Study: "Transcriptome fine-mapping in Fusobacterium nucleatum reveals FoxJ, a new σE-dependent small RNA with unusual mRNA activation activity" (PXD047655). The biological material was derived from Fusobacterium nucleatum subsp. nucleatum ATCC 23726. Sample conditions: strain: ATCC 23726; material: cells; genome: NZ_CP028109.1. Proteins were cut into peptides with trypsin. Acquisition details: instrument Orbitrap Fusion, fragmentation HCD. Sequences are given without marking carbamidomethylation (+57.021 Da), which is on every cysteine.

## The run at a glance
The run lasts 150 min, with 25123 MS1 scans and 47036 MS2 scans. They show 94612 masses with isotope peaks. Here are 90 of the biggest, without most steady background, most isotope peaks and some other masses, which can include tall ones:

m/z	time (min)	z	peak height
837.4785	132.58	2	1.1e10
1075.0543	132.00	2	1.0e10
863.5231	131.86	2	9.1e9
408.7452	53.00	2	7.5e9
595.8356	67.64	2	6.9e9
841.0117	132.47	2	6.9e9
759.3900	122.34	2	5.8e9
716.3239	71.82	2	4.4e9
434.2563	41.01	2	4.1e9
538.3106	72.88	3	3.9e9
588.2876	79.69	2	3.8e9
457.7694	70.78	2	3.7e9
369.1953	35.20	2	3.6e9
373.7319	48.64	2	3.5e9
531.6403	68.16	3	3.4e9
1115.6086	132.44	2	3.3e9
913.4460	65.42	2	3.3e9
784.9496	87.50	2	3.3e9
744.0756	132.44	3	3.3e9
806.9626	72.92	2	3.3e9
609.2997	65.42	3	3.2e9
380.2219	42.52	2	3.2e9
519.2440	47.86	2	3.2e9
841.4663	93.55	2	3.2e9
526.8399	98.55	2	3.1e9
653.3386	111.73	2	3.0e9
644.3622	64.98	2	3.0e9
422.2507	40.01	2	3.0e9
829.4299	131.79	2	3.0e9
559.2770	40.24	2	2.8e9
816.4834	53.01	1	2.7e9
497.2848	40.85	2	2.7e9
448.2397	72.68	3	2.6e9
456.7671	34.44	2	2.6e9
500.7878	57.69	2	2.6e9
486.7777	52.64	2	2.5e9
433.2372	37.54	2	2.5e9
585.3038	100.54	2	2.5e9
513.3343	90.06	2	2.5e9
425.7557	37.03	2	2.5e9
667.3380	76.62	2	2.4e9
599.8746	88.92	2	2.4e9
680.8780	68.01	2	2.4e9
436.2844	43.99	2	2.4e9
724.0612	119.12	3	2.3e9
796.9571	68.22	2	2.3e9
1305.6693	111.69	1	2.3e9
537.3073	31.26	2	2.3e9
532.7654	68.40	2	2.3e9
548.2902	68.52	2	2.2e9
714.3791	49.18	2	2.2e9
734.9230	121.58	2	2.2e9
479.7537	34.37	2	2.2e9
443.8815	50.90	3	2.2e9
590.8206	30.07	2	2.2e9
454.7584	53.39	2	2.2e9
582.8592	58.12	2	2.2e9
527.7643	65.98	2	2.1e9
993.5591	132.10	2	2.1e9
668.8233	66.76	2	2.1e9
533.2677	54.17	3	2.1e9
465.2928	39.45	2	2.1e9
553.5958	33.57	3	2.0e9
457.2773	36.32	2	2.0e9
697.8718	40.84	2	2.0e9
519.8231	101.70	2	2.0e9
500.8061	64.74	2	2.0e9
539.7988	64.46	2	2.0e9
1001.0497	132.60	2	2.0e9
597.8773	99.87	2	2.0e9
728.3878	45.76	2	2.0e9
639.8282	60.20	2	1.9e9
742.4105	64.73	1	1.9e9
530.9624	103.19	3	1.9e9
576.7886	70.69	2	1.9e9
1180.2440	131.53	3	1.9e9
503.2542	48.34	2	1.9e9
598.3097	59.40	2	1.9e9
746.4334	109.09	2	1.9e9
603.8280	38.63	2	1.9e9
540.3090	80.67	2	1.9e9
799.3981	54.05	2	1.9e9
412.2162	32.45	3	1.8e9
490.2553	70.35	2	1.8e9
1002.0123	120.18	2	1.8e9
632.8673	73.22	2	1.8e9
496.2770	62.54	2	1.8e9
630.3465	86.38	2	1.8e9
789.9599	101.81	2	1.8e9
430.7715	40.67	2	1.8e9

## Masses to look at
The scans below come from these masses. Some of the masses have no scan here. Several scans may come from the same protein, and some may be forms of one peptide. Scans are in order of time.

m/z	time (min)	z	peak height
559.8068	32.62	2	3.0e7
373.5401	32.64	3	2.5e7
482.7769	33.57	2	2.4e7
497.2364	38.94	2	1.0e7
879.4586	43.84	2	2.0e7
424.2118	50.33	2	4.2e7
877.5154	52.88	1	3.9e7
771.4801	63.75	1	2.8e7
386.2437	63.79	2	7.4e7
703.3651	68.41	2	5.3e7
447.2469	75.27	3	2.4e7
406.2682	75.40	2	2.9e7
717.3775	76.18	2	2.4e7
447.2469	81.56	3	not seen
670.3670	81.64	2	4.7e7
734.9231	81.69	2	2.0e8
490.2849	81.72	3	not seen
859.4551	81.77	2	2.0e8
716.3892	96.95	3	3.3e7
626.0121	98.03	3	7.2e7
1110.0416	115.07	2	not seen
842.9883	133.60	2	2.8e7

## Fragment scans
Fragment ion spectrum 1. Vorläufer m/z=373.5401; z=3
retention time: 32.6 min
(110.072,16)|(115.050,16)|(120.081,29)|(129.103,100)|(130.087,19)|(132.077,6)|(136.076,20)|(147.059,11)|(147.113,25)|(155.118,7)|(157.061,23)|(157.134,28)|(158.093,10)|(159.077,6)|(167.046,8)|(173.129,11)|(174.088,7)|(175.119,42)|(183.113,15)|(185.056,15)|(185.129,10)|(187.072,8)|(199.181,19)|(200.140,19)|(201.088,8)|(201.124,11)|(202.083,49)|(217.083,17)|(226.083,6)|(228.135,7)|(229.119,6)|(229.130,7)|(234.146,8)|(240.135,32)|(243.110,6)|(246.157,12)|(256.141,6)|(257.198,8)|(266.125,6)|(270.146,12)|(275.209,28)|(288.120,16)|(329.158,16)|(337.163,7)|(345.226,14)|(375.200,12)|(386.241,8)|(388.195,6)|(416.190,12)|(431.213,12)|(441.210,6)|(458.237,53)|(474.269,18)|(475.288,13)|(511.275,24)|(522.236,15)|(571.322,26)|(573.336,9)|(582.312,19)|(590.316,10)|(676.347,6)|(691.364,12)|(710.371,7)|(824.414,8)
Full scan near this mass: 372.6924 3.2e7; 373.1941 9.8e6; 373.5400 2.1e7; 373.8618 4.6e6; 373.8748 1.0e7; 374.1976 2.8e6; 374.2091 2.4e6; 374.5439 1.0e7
Fragment assignments:
147.113  y1 +K
275.209  y2 +K
475.288  y4 +AE
590.316  y5 +D
691.364  y6 +T
201.124  b2 +IS
129.103  y1-H2O
130.087  y1-NH3
257.198  y2-H2O
386.241  y3-H2O
183.113  b2-H2O
173.129  a2
ID: ISNLTDAEKK - 0.90

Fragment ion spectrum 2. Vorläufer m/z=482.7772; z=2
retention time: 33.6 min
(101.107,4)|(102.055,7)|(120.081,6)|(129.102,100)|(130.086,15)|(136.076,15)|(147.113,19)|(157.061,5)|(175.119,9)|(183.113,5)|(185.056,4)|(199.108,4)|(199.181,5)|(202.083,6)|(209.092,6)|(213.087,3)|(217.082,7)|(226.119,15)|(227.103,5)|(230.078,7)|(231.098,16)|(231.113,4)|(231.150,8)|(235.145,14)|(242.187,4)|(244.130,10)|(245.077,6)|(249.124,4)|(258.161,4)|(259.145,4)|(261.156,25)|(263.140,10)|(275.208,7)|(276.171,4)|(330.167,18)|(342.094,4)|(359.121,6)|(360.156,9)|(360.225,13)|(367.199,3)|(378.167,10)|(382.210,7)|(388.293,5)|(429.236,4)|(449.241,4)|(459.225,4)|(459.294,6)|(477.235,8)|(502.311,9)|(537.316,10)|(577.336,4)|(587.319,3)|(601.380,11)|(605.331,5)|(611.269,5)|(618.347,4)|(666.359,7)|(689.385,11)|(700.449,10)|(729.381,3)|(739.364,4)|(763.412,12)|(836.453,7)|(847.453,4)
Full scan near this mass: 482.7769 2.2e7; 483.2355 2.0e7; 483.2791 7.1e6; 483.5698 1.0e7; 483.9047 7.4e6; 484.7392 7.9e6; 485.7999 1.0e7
Fragment assignments:
147.113  y1 +K
261.156  y2 +N
360.225  y3 +V
459.294  y4 +V
689.385  y6 +TE
836.453  y7 +F
276.171  b2 +KF
605.331  b5 +TEV
129.102  y1-H2O
130.086  y1-NH3
244.130  y2-NH3
258.161  b2-H2O
259.145  b2-NH3
587.319  b5-H2O
101.107  a1
577.336  a5
330.167  TEV internal
360.156  FTE-H2O internal
378.167  FTE internal
429.236  TEVV internal
477.235  FTEV internal
102.055  immonium E
120.081  immonium F
ID: KFTEVVNK - 0.99

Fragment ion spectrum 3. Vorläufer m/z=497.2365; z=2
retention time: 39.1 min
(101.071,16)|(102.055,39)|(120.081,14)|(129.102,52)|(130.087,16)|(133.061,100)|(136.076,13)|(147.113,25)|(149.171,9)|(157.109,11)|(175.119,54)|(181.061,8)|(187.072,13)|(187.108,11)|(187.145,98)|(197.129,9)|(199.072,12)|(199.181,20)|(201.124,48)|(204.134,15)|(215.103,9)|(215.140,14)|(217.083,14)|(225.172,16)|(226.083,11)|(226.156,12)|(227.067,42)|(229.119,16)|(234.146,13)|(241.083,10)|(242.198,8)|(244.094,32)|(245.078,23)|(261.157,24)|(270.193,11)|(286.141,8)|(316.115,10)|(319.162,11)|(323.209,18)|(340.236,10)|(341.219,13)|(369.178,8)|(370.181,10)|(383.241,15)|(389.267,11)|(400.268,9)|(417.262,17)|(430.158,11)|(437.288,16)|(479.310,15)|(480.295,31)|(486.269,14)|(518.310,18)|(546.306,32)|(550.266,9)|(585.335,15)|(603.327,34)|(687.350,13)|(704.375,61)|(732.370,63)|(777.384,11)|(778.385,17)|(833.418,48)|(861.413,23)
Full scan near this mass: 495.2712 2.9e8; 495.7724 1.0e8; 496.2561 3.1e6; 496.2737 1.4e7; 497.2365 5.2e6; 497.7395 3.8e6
Fragment assignments:
133.061  y1 +N
270.193  b2 +RI
417.262  b3 +F
546.306  b4 +E
603.327  b5 +G
732.370  b6 +E
861.413  b7 +E
244.094  y2-H2O
245.078  y2-NH3
430.158  y4-H2O
242.198  a2
389.267  a3
518.310  a4
704.375  a6
833.418  a7
316.115  EGE internal
102.055  immonium E
120.081  immonium F
ID: RIFEGEEN - 0.99

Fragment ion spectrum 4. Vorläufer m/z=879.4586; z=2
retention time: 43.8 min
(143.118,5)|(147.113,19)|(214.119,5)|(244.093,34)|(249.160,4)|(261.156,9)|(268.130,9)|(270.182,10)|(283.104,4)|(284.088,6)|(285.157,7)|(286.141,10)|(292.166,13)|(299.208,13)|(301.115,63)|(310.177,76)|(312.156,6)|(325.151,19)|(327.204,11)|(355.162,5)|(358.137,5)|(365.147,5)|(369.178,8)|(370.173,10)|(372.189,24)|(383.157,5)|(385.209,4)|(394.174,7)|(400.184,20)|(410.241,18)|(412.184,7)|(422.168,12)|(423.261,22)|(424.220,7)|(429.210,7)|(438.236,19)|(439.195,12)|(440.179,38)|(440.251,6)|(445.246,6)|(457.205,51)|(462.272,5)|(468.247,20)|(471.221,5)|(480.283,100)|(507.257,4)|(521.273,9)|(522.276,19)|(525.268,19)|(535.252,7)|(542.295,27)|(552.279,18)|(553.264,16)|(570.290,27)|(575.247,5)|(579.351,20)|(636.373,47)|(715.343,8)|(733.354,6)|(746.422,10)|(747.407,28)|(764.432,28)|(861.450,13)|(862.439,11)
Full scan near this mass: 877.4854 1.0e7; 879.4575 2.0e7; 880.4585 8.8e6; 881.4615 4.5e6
Fragment assignments: -
ID: unassigned

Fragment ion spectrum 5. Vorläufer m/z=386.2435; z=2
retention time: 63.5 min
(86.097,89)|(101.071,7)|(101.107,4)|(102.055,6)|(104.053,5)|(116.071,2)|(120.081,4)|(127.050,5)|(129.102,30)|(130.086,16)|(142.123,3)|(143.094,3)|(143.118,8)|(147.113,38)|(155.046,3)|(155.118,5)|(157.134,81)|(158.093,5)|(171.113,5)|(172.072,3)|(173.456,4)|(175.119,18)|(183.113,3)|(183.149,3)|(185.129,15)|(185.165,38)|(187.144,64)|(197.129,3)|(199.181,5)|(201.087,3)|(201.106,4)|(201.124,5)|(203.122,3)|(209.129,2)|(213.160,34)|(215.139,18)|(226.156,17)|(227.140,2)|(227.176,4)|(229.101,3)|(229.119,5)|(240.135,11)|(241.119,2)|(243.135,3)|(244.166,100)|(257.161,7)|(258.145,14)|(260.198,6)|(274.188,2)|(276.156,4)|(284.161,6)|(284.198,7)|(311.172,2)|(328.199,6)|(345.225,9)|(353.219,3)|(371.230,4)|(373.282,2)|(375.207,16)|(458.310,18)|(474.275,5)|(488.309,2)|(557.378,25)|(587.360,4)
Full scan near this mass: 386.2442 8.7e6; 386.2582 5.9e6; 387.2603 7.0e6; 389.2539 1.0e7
Fragment assignments:
147.113  y1 +K
244.166  y2 +P
375.207  y3 +M
474.275  y4 +V
587.360  y5 +I
185.129  b2 +AI
129.102  y1-H2O
130.086  y1-NH3
226.156  y2-H2O
227.140  y2-NH3
157.134  a2
185.165  IV-CO internal
199.181  II-CO internal
201.106  MP-CO internal
213.160  IV internal
227.176  II internal
229.101  MP internal
86.097  immonium L/I
101.107  immonium K
104.053  immonium M
ID: AIIVMPK - 0.98

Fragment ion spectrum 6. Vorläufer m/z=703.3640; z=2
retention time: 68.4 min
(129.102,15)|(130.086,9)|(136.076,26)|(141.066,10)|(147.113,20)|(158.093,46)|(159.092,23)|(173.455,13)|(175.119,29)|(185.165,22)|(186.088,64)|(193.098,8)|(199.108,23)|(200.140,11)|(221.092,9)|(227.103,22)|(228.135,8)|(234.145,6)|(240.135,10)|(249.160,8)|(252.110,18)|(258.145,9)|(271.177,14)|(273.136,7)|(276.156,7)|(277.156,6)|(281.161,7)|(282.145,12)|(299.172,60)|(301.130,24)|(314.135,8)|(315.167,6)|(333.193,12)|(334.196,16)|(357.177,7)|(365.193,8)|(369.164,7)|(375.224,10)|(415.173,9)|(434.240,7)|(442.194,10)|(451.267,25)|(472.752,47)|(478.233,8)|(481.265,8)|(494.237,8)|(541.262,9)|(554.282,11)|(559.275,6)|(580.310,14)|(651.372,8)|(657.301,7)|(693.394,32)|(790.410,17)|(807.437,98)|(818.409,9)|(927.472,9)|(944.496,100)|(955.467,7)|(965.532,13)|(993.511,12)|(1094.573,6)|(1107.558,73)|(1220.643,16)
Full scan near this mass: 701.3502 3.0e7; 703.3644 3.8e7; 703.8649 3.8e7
Fragment assignments:
175.119  y1 +R
451.267  y3 +YL
580.310  y4 +E
693.394  y5 +I
807.437  y6 +N
944.496  y7 +H
472.752  y7^2+
1107.558  y8 +Y
554.282  y8^2+
1220.643  y9 +L
186.088  b2 +NA
299.172  b3 +L
955.467  b8
478.233  b8^2+
434.240  y3-NH3
790.410  y6-NH3
927.472  y7-NH3
281.161  b3-H2O
282.145  b3-NH3
158.093  a2
271.177  a3
200.140  NI-CO internal
228.135  NI internal
249.160  LY-CO internal
252.110  HN internal
273.136  YH-CO internal
277.156  LY internal
301.130  YH internal
357.177  NIE internal
365.193  HNI internal
415.173  YHN internal
494.237  HNIE internal
136.076  immonium Y
ID: NALYHNIEYLR - 0.99
Likely co-fragmented peptide: IVPESQVYIVEK [z=2] - y1 147.113, y2 276.156, y3 375.224, y5 651.372, y8 965.532, y9 1094.573

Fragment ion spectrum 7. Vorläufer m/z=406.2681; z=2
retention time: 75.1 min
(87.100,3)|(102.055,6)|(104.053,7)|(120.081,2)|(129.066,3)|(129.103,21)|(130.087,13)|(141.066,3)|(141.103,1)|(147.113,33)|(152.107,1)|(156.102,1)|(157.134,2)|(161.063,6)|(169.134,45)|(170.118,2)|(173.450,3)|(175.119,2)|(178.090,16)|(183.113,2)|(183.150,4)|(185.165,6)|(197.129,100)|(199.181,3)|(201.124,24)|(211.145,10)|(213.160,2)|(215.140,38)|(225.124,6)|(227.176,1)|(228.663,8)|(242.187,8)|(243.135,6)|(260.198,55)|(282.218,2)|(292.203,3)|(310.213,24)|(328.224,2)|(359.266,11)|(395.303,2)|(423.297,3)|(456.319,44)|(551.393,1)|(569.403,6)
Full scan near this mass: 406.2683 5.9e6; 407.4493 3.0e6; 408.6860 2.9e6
Fragment assignments:
147.113  y1 +K
260.198  y2 +I
359.266  y3 +V
456.319  y4 +P
228.663  y4^2+
569.403  y5 +L
243.135  b2 +EL
129.103  y1-H2O
130.087  y1-NH3
242.187  y2-H2O
225.124  b2-H2O
102.055  a1
215.140  a2
328.224  a3
169.134  PV-CO internal
183.150  LP-CO internal
185.165  VI-CO internal
197.129  PV internal
199.181  LL-CO internal
211.145  LP internal
213.160  VI internal
227.176  LL internal
310.213  LPV internal
423.297  LLPV internal
ID: ELLPVIK - 0.99

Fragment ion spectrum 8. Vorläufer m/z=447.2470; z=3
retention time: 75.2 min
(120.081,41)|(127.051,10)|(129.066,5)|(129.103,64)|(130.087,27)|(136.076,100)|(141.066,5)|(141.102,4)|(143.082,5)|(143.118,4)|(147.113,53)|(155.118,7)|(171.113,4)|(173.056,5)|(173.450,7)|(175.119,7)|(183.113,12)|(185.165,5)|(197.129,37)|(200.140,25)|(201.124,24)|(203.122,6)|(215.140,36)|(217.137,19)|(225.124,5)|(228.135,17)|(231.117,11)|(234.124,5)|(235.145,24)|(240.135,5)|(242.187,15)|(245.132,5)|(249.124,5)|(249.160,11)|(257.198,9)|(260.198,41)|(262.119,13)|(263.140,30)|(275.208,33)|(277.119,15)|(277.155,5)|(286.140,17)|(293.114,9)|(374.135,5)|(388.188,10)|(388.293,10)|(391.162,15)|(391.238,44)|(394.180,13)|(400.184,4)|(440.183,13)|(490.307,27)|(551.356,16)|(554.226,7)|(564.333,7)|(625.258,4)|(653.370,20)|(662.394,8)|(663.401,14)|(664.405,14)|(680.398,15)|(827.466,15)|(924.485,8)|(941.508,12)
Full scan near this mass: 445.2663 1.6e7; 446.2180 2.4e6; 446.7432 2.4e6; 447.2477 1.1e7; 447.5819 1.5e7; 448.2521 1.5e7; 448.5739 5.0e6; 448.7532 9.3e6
Fragment assignments:
147.113  y1 +K
275.208  y2 +K
388.293  y3 +I
551.356  y4 +Y
680.398  y5 +E
827.466  y6 +F
941.508  y7 +N
171.113  b2 +IG
286.140  b3 +D
129.103  y1-H2O
130.087  y1-NH3
257.198  y2-H2O
662.394  y5-H2O
924.485  y7-NH3
143.118  a2
391.162  NFE internal
400.184  GDLN internal
440.183  FEY internal
554.226  NFEY internal
120.081  immonium F
136.076  immonium Y
ID: IGDLNFEYIKK - 0.99

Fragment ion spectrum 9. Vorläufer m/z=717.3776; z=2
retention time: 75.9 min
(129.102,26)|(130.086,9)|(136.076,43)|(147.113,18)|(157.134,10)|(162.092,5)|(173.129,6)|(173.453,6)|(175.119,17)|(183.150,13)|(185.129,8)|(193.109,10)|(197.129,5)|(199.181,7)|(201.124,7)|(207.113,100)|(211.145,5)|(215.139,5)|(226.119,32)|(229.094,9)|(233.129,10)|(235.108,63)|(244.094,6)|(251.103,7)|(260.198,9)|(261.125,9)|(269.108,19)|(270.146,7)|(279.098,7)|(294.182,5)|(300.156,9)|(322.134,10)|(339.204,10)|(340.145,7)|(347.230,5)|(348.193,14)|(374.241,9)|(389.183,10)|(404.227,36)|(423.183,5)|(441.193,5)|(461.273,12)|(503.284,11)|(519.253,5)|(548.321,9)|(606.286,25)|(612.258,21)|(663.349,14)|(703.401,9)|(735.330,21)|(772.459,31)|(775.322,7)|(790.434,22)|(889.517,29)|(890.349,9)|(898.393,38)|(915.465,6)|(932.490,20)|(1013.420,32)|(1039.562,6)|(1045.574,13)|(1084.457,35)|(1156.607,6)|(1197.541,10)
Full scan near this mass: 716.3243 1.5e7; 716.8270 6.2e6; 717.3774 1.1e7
Fragment assignments:
147.113  y1 +K
260.198  y2 +I
347.230  y3 +S
461.273  y4 +N
772.459  y7 +PTI
932.490  y8 +C
1045.574  y9 +I
261.125  b2 +YP
389.183  b3 +Q
129.102  y1-H2O
130.086  y1-NH3
915.465  y8-NH3
1156.607  y10-NH3
233.129  a2
339.204  PQI internal
136.076  immonium Y
ID: YPQICPTINSIK - 0.99

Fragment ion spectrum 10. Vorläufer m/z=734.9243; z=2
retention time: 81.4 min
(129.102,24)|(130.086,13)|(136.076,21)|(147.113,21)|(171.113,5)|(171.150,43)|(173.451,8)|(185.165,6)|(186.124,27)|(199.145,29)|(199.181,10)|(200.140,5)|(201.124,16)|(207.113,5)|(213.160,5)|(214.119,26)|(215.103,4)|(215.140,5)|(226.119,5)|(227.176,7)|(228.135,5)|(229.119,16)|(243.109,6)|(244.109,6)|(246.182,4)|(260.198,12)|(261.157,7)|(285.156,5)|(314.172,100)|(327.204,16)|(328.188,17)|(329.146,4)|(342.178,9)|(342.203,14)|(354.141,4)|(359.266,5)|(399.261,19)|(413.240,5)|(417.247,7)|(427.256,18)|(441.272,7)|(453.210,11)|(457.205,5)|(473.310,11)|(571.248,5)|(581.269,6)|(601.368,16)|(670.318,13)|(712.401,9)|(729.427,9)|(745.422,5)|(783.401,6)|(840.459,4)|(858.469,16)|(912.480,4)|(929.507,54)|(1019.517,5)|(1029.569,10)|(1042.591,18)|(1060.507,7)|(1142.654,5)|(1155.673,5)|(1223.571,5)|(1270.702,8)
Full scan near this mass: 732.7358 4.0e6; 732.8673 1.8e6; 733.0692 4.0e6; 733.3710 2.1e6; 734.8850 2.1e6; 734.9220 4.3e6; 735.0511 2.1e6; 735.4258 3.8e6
Fragment assignments:
147.113  y1 +K
260.198  y2 +I
359.266  y3 +V
473.310  y4 +N
601.368  y6 +GA
729.427  y7 +Q
858.469  y8 +E
929.507  y9 +A
1042.591  y10 +I
1155.673  y11 +L
1270.702  y12 +D
199.145  b2 +VV
314.172  b3 +D
427.256  b4 +L
129.102  y1-H2O
130.086  y1-NH3
712.401  y7-NH3
840.459  y8-H2O
912.480  y9-NH3
171.150  a2
399.261  a4
185.165  VI-CO internal
186.124  NV-CO internal
199.181  LI-CO internal
201.124  DL-CO internal
213.160  VI internal
214.119  NV internal
215.103  VD internal
227.176  LI internal
229.119  DL internal
243.109  GAN internal
285.156  ANV internal
327.204  NVI internal
328.188  VDL internal
329.146  AEQ internal
342.178  GANV internal
342.203  DLI internal
413.240  DLIA internal
441.272  VDLI internal
ID: VVDLIAEQGANVIK - 0.99

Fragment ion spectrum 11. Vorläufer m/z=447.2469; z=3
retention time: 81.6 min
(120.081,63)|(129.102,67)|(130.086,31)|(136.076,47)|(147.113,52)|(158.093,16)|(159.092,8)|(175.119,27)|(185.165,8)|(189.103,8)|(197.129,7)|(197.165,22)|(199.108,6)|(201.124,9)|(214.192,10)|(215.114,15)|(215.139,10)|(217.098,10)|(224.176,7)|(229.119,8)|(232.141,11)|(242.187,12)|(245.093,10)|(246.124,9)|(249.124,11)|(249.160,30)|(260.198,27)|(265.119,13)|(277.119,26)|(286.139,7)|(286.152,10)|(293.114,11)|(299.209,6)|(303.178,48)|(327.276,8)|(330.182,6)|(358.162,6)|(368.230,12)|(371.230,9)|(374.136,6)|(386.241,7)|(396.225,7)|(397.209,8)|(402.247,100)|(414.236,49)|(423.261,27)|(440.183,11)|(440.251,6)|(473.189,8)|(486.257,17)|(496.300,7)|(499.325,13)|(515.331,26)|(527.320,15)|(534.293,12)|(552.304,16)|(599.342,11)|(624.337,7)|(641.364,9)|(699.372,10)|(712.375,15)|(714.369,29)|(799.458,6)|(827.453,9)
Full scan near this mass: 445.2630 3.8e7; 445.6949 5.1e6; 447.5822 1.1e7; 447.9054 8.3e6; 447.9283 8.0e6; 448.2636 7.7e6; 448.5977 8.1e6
Fragment assignments:
147.113  y1 +K
260.198  y2 +I
423.261  y3 +Y
552.304  y4 +E
699.372  y5 +F
242.187  b2 +KI
299.209  b3 +G
414.236  b4 +D
527.320  b5 +L
641.364  b6 +N
129.102  y1-H2O
130.086  y1-NH3
534.293  y4-H2O
224.176  b2-H2O
396.225  b4-H2O
397.209  b4-NH3
199.108  b4-NH3^2+
624.337  b6-NH3
214.192  a2
386.241  a4
499.325  a5
286.139  IGD internal
440.183  FEY internal
120.081  immonium F
136.076  immonium Y
ID: KIGDLNFEYIK - 0.99
Likely co-fragmented peptide: KIEDIDLIVAGR [z=3] - y1 175.119, y2 232.141, y3 303.178, b3 371.230, y4 402.247, b4 486.257, y5 515.331, b5 599.342, b6 714.369, b7 827.453

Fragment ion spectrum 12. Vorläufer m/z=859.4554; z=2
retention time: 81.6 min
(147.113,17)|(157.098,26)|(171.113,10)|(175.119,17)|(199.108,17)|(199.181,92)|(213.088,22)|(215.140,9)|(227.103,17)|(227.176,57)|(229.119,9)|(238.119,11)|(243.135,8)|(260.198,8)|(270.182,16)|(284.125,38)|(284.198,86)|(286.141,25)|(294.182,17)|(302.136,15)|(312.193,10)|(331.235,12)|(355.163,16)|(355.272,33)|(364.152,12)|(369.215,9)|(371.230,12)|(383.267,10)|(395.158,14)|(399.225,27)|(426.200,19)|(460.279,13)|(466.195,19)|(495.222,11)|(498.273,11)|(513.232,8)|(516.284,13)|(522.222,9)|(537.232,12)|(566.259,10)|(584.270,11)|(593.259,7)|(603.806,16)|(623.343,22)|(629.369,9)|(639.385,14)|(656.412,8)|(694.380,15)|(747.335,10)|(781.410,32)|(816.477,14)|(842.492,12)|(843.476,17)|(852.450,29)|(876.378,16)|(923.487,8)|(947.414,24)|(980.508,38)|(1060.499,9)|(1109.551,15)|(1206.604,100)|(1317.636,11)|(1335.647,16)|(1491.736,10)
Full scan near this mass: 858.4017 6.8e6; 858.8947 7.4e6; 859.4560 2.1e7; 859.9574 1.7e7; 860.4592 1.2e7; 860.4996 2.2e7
Fragment assignments:
147.113  y1 +K
260.198  y2 +I
331.235  y3 +A
460.279  y4 +E
623.343  y5 +Y
694.380  y6 +A
781.410  y7 +S
852.450  y8 +A
923.487  y9 +A
980.508  y10 +G
1109.551  y11 +E
1206.604  y12 +P
603.806  y12^2+
1335.647  y13 +E
1491.736  y15 +GV
227.176  b2 +II
284.198  b3 +G
383.267  b4 +V
1317.636  y13-H2O
199.181  a2
355.272  a4
157.098  GV internal
171.113  IG internal
199.108  EP-CO internal
227.103  EP internal
229.119  VE internal
270.182  IGV internal
284.125  PEG internal
286.141  GVE internal
355.163  PEGA internal
364.152  AYE internal
399.225  IGVE internal
426.200  PEGAA internal
513.232  PEGAAS internal
ID: IIGVEPEGAASAYEAIK - 0.99

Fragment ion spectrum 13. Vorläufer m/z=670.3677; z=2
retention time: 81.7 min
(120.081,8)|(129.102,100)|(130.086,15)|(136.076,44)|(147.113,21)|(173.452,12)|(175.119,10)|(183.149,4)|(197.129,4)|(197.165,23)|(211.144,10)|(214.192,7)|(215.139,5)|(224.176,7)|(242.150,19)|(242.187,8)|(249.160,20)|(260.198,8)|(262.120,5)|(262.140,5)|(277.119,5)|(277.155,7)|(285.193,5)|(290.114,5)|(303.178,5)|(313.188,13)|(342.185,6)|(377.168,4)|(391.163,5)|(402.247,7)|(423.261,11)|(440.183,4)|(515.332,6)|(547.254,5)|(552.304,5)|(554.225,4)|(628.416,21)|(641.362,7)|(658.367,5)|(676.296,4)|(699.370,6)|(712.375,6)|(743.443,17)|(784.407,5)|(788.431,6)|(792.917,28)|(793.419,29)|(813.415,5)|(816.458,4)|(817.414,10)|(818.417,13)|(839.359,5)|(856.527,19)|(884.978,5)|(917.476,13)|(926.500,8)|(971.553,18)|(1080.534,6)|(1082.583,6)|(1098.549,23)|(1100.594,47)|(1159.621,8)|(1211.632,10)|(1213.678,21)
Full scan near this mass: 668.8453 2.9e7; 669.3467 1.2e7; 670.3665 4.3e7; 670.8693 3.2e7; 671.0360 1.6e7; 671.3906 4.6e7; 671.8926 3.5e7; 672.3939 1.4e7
Same neutral mass as scan 11, in a different charge state and at about the same time. The peaks in common include scan 11's b2, b6, y1, y2, y3, y4 and y5.
Fragment assignments:
147.113  y1 +K
260.198  y2 +I
423.261  y3 +Y
552.304  y4 +E
699.370  y5 +F
813.415  y6 +N
926.500  y7 +L
1098.549  y9 +GD
1211.632  y10 +I
242.187  b2 +KI
641.362  b6
788.431  b7 +F
917.476  b8 +E
1080.534  b9 +Y
129.102  y1-H2O
130.086  y1-NH3
224.176  b2-H2O
214.192  a2
391.163  NFE internal
440.183  FEY internal
554.225  NFEY internal
120.081  immonium F
136.076  immonium Y
ID: KIGDLNFEYIK - 0.99

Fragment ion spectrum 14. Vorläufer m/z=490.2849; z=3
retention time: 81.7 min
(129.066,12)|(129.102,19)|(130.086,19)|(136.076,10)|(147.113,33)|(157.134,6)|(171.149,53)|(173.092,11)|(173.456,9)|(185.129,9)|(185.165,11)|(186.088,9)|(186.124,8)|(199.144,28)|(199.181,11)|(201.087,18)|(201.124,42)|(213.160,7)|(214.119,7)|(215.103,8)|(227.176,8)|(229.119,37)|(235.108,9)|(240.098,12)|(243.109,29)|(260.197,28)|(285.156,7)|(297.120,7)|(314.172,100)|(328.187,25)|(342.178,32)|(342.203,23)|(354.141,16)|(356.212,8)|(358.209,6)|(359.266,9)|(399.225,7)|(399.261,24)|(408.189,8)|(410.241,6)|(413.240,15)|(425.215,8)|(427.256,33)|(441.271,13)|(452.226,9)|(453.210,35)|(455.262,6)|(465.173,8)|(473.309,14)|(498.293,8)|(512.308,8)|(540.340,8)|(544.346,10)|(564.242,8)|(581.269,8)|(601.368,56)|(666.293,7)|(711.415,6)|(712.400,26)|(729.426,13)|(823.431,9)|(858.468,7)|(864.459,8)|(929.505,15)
Same neutral mass as scan 10, at another charge and at about the same time. Shared peaks include scan 10's y1, y2, y3, y4, y6, y7, y8 and y9.
Fragment assignments:
147.113  y1 +K
260.197  y2 +I
359.266  y3 +V
473.309  y4 +N
544.346  y5 +A
601.368  y6 +G
729.426  y7 +Q
858.468  y8 +E
929.505  y9 +A
199.144  b2 +VV
314.172  b3 +D
427.256  b4 +L
540.340  b5 +I
129.102  y1-H2O
130.086  y1-NH3
712.400  y7-NH3
171.149  a2
399.261  a4
129.066  GA internal
157.134  IA-CO internal
173.092  AE-CO internal
185.129  IA internal
185.165  VI-CO internal
186.088  QG internal
186.124  NV-CO internal
199.181  LI-CO internal
201.087  AE internal
201.124  DL-CO internal
213.160  VI internal
214.119  NV internal
215.103  VD internal
227.176  LI internal
229.119  DL internal
243.109  GAN internal
285.156  ANV internal
328.187  VDL internal
342.178  GANV internal
342.203  DLI internal
413.240  DLIA internal
441.271  VDLI internal
ID: VVDLIAEQGANVIK - 0.99

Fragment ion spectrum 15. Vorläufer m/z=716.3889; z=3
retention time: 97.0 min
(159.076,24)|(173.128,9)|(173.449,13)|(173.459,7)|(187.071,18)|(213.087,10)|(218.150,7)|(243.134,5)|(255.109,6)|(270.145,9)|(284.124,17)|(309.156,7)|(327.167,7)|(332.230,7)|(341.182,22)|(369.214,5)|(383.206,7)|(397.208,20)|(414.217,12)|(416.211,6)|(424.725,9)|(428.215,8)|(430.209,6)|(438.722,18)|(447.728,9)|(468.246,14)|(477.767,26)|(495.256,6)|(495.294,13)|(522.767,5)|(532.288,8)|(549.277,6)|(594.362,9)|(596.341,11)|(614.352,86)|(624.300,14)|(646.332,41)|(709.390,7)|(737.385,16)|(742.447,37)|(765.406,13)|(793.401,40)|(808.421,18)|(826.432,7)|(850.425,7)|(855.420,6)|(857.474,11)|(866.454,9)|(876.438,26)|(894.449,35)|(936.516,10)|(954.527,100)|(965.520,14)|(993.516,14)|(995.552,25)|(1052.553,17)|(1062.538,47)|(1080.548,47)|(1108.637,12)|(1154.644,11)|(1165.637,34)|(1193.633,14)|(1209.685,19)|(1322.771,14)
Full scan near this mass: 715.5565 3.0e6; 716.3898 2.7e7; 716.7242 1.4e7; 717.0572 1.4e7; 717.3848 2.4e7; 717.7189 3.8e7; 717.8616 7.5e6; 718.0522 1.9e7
Fragment assignments:
218.150  y2 +AK
614.352  y6
742.447  y7 +K
857.474  y8 +D
954.527  y9 +P
477.767  y9^2+
1154.644  y11 +SI
532.288  b4
646.332  b5 +N
793.401  b6 +F
397.208  b6^2+
894.449  b7 +T
447.728  b7^2+
993.516  b8 +V
1080.548  b9 +S
1193.633  b10 +I
596.341  y6-H2O
936.516  y9-H2O
255.109  b2-NH3
876.438  b7-H2O
438.722  b7-H2O^2+
1062.538  b9-H2O
765.406  a6
866.454  a7
965.520  a8
1052.553  a9
1165.637  a10
159.076  GE-CO internal
187.071  GE internal
213.087  PD internal
243.134  EL internal
284.124  PGE internal
341.182  PDK internal
468.246  PGELA internal
495.256  PDKPG internal
624.300  PDKPGE internal
ID: DRIFNFTVSIPDKPGELAK - 0.99

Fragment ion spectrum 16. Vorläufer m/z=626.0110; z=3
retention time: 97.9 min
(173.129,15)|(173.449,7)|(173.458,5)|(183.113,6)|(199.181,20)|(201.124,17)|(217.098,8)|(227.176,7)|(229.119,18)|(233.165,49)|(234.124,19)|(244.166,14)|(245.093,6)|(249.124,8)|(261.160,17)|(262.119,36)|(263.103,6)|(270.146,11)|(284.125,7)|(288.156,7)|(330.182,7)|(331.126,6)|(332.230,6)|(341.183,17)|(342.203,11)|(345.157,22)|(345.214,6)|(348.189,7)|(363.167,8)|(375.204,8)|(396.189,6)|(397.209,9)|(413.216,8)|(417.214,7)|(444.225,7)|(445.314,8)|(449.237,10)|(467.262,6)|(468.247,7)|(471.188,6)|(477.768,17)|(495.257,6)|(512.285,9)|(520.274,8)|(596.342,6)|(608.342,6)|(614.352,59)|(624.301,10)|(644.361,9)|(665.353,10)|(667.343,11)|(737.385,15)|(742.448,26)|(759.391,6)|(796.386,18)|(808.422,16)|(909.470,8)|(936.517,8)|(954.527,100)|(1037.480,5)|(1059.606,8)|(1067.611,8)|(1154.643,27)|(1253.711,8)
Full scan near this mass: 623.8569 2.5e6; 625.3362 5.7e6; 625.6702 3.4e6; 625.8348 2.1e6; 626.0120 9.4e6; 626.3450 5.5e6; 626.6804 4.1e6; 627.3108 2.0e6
Compared with scan 15, the neutral mass is about 271.13 Da lighter. The peaks in common include that scan's y6, y7, y9, y9^2+ and y11. Shifted by that mass: scan 15's b4 to 261.160 (b2 here), b5 to 375.204 (b3 here).
Fragment assignments:
614.352  y6
742.448  y7 +K
954.527  y9 +PD
477.768  y9^2+
1067.611  y10 +I
1154.643  y11 +S
1253.711  y12 +V
261.160  b2 +IF
375.204  b3 +N
201.124  y2-NH3
596.342  y6-H2O
936.517  y9-H2O
233.165  a2
234.124  FN-CO internal
249.124  FT internal
262.119  FN internal
270.146  TVS-H2O internal
284.125  PGE internal
288.156  TVS internal
341.183  PDK internal
345.157  NFT-H2O internal
363.167  NFT internal
397.209  PGEL internal
468.247  PGELA internal
495.257  PDKPG internal
624.301  PDKPGE internal
ID: IFNFTVSIPDKPGELAK - 0.99
Likely co-fragmented peptide: LDLIEFATNSK [z=2] - b2 229.119, b3 342.203, y3 348.189, y4 449.237, y5 520.274, y6 667.343, y7 796.386, y8 909.470

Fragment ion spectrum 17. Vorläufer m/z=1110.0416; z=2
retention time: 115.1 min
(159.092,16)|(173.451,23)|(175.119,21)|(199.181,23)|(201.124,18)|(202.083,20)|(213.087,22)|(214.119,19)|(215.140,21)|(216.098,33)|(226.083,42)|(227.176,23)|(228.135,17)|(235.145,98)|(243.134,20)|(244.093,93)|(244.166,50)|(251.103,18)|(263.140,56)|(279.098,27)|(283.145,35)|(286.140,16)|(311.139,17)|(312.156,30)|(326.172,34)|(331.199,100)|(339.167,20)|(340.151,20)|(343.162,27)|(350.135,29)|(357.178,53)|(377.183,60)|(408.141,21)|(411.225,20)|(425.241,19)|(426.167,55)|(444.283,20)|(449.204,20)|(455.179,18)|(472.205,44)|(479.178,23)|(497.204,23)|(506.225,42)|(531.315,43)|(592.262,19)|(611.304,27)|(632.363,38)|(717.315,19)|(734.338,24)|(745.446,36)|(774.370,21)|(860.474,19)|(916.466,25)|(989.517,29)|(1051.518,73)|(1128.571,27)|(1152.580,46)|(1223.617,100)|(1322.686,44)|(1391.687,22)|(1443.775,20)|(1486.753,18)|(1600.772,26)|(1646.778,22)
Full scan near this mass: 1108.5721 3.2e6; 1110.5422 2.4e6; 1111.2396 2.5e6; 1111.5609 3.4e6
Fragment assignments:
244.166  y2 +PK
331.199  y3 +S
444.283  y4 +I
531.315  y5 +S
632.363  y6 +T
745.446  y7 +L
860.474  y8 +D
989.517  y9 +E
1152.580  y10 +Y
1223.617  y11 +A
1322.686  y12 +V
1600.772  y14 +DY
263.140  b2 +YV
377.183  b3 +N
506.225  b4 +E
734.338  b6 +LD
717.315  b6-NH3
235.145  a2
201.124  SI internal
214.119  VN internal
215.140  LT internal
216.098  NE-CO internal
226.083  NE-H2O internal
243.134  EL internal
244.093  NE internal
251.103  DY-CO internal
279.098  DY internal
339.167  NEL-H2O internal
343.162  VNE internal
357.178  NEL internal
408.141  YED internal
449.204  DYVA internal
472.205  NELD internal
479.178  AYED internal
ID: YVNELDYVAYEDLTSISPK - 0.99

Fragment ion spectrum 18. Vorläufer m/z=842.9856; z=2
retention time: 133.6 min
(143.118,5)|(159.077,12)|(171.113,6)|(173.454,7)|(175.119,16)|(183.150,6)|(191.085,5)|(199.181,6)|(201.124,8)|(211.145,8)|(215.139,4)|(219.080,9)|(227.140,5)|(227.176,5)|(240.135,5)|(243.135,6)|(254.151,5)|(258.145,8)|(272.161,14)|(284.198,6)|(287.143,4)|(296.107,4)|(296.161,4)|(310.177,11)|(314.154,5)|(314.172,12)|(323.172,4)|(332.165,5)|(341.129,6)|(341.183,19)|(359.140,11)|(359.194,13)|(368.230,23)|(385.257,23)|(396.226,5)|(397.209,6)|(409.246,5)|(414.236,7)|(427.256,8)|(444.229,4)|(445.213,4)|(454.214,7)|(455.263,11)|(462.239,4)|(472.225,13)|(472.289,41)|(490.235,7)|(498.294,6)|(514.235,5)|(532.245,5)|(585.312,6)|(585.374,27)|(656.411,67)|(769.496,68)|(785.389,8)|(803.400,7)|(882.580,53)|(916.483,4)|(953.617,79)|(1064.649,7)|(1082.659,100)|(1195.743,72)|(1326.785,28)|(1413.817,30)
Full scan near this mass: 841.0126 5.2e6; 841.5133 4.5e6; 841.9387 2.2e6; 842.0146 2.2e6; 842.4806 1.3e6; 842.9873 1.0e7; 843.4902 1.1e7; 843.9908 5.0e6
Fragment assignments:
175.119  y1 +R
385.257  y3 +PL
472.289  y4 +S
585.374  y5 +L
656.411  y6 +A
769.496  y7 +I
882.580  y8 +L
953.617  y9 +A
1082.659  y10 +E
1195.743  y11 +L
1326.785  y12 +M
1413.817  y13 +S
159.077  b2 +TG
272.161  b3 +L
359.194  b4 +S
490.235  b5 +M
803.400  b8 +LEA
916.483  b9 +L
368.230  y3-NH3
455.263  y4-NH3
1064.649  y10-H2O
254.151  b3-H2O
341.183  b4-H2O
472.225  b5-H2O
585.312  b6-H2O
785.389  b8-H2O
462.239  a5
143.118  GL-CO internal
171.113  GL internal
183.150  PL-CO internal
191.085  SM-CO internal
199.181  LI-CO internal
201.124  LS internal
211.145  PL internal
215.139  LE-CO internal
219.080  SM internal
227.176  LI internal
240.135  GLS-H2O internal
243.135  LE internal
258.145  GLS internal
296.161  LEA-H2O internal
314.154  LSM-H2O internal
314.172  LEA internal
332.165  LSM internal
427.256  LEAL internal
445.213  MLEA internal
ID: TGLSMLEALIALSPLR - 0.70; alternatively TGLSMLEALIAISPLR - 0.25

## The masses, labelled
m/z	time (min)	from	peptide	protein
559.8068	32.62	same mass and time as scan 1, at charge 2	ISNLTDAEKK	ilvA
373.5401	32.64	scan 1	ISNLTDAEKK	ilvA
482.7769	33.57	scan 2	KFTEVVNK	Putative alanine racemase (D5RE90)
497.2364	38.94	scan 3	RIFEGEEN	Putative alanine racemase (D5RE90)
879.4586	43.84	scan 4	not assigned	-
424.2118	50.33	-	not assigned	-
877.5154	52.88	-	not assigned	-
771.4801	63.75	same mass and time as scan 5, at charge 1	AIIVMPK	ilvA
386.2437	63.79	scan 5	AIIVMPK	ilvA
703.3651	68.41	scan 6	NALYHNIEYLR	Putative alanine racemase (D5RE90)
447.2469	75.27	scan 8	IGDLNFEYIKK	ilvA
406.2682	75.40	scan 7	ELLPVIK	Putative alanine racemase (D5RE90)
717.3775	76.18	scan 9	YPQICPTINSIK	Putative alanine racemase (D5RE90)
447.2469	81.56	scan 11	KIGDLNFEYIK	ilvA
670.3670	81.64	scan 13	KIGDLNFEYIK	ilvA
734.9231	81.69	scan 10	VVDLIAEQGANVIK	ilvA
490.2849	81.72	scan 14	VVDLIAEQGANVIK	ilvA
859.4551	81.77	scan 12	IIGVEPEGAASAYEAIK	ilvA
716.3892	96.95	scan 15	DRIFNFTVSIPDKPGELAK	ilvA
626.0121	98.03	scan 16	IFNFTVSIPDKPGELAK	ilvA
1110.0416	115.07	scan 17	YVNELDYVAYEDLTSISPK	Putative alanine racemase (D5RE90)
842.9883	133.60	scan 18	TGLSMLEALIALSPLR (I or L uncertain)	Putative alanine racemase (D5RE90)

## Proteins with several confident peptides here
- Scans 1, 5, 8, 10, 11, 12, 13, 14, 15 and 16: 8 peptides of threonine ammonia-lyase (ilvA, D5RDB3). These scans cover residues 59-68, 94-100, 198-214, 235-246 and 321-353 of its 404 residues.
- Scans 2, 3, 6, 7, 9, 17 and 18: 7 peptides of Putative alanine racemase (HMPREF0397_1525, D5RE90). These scans cover residues 12-22, 28-34, 99-110, 178-185, 248-266, 334-349 and 352-359 of its 359 residues.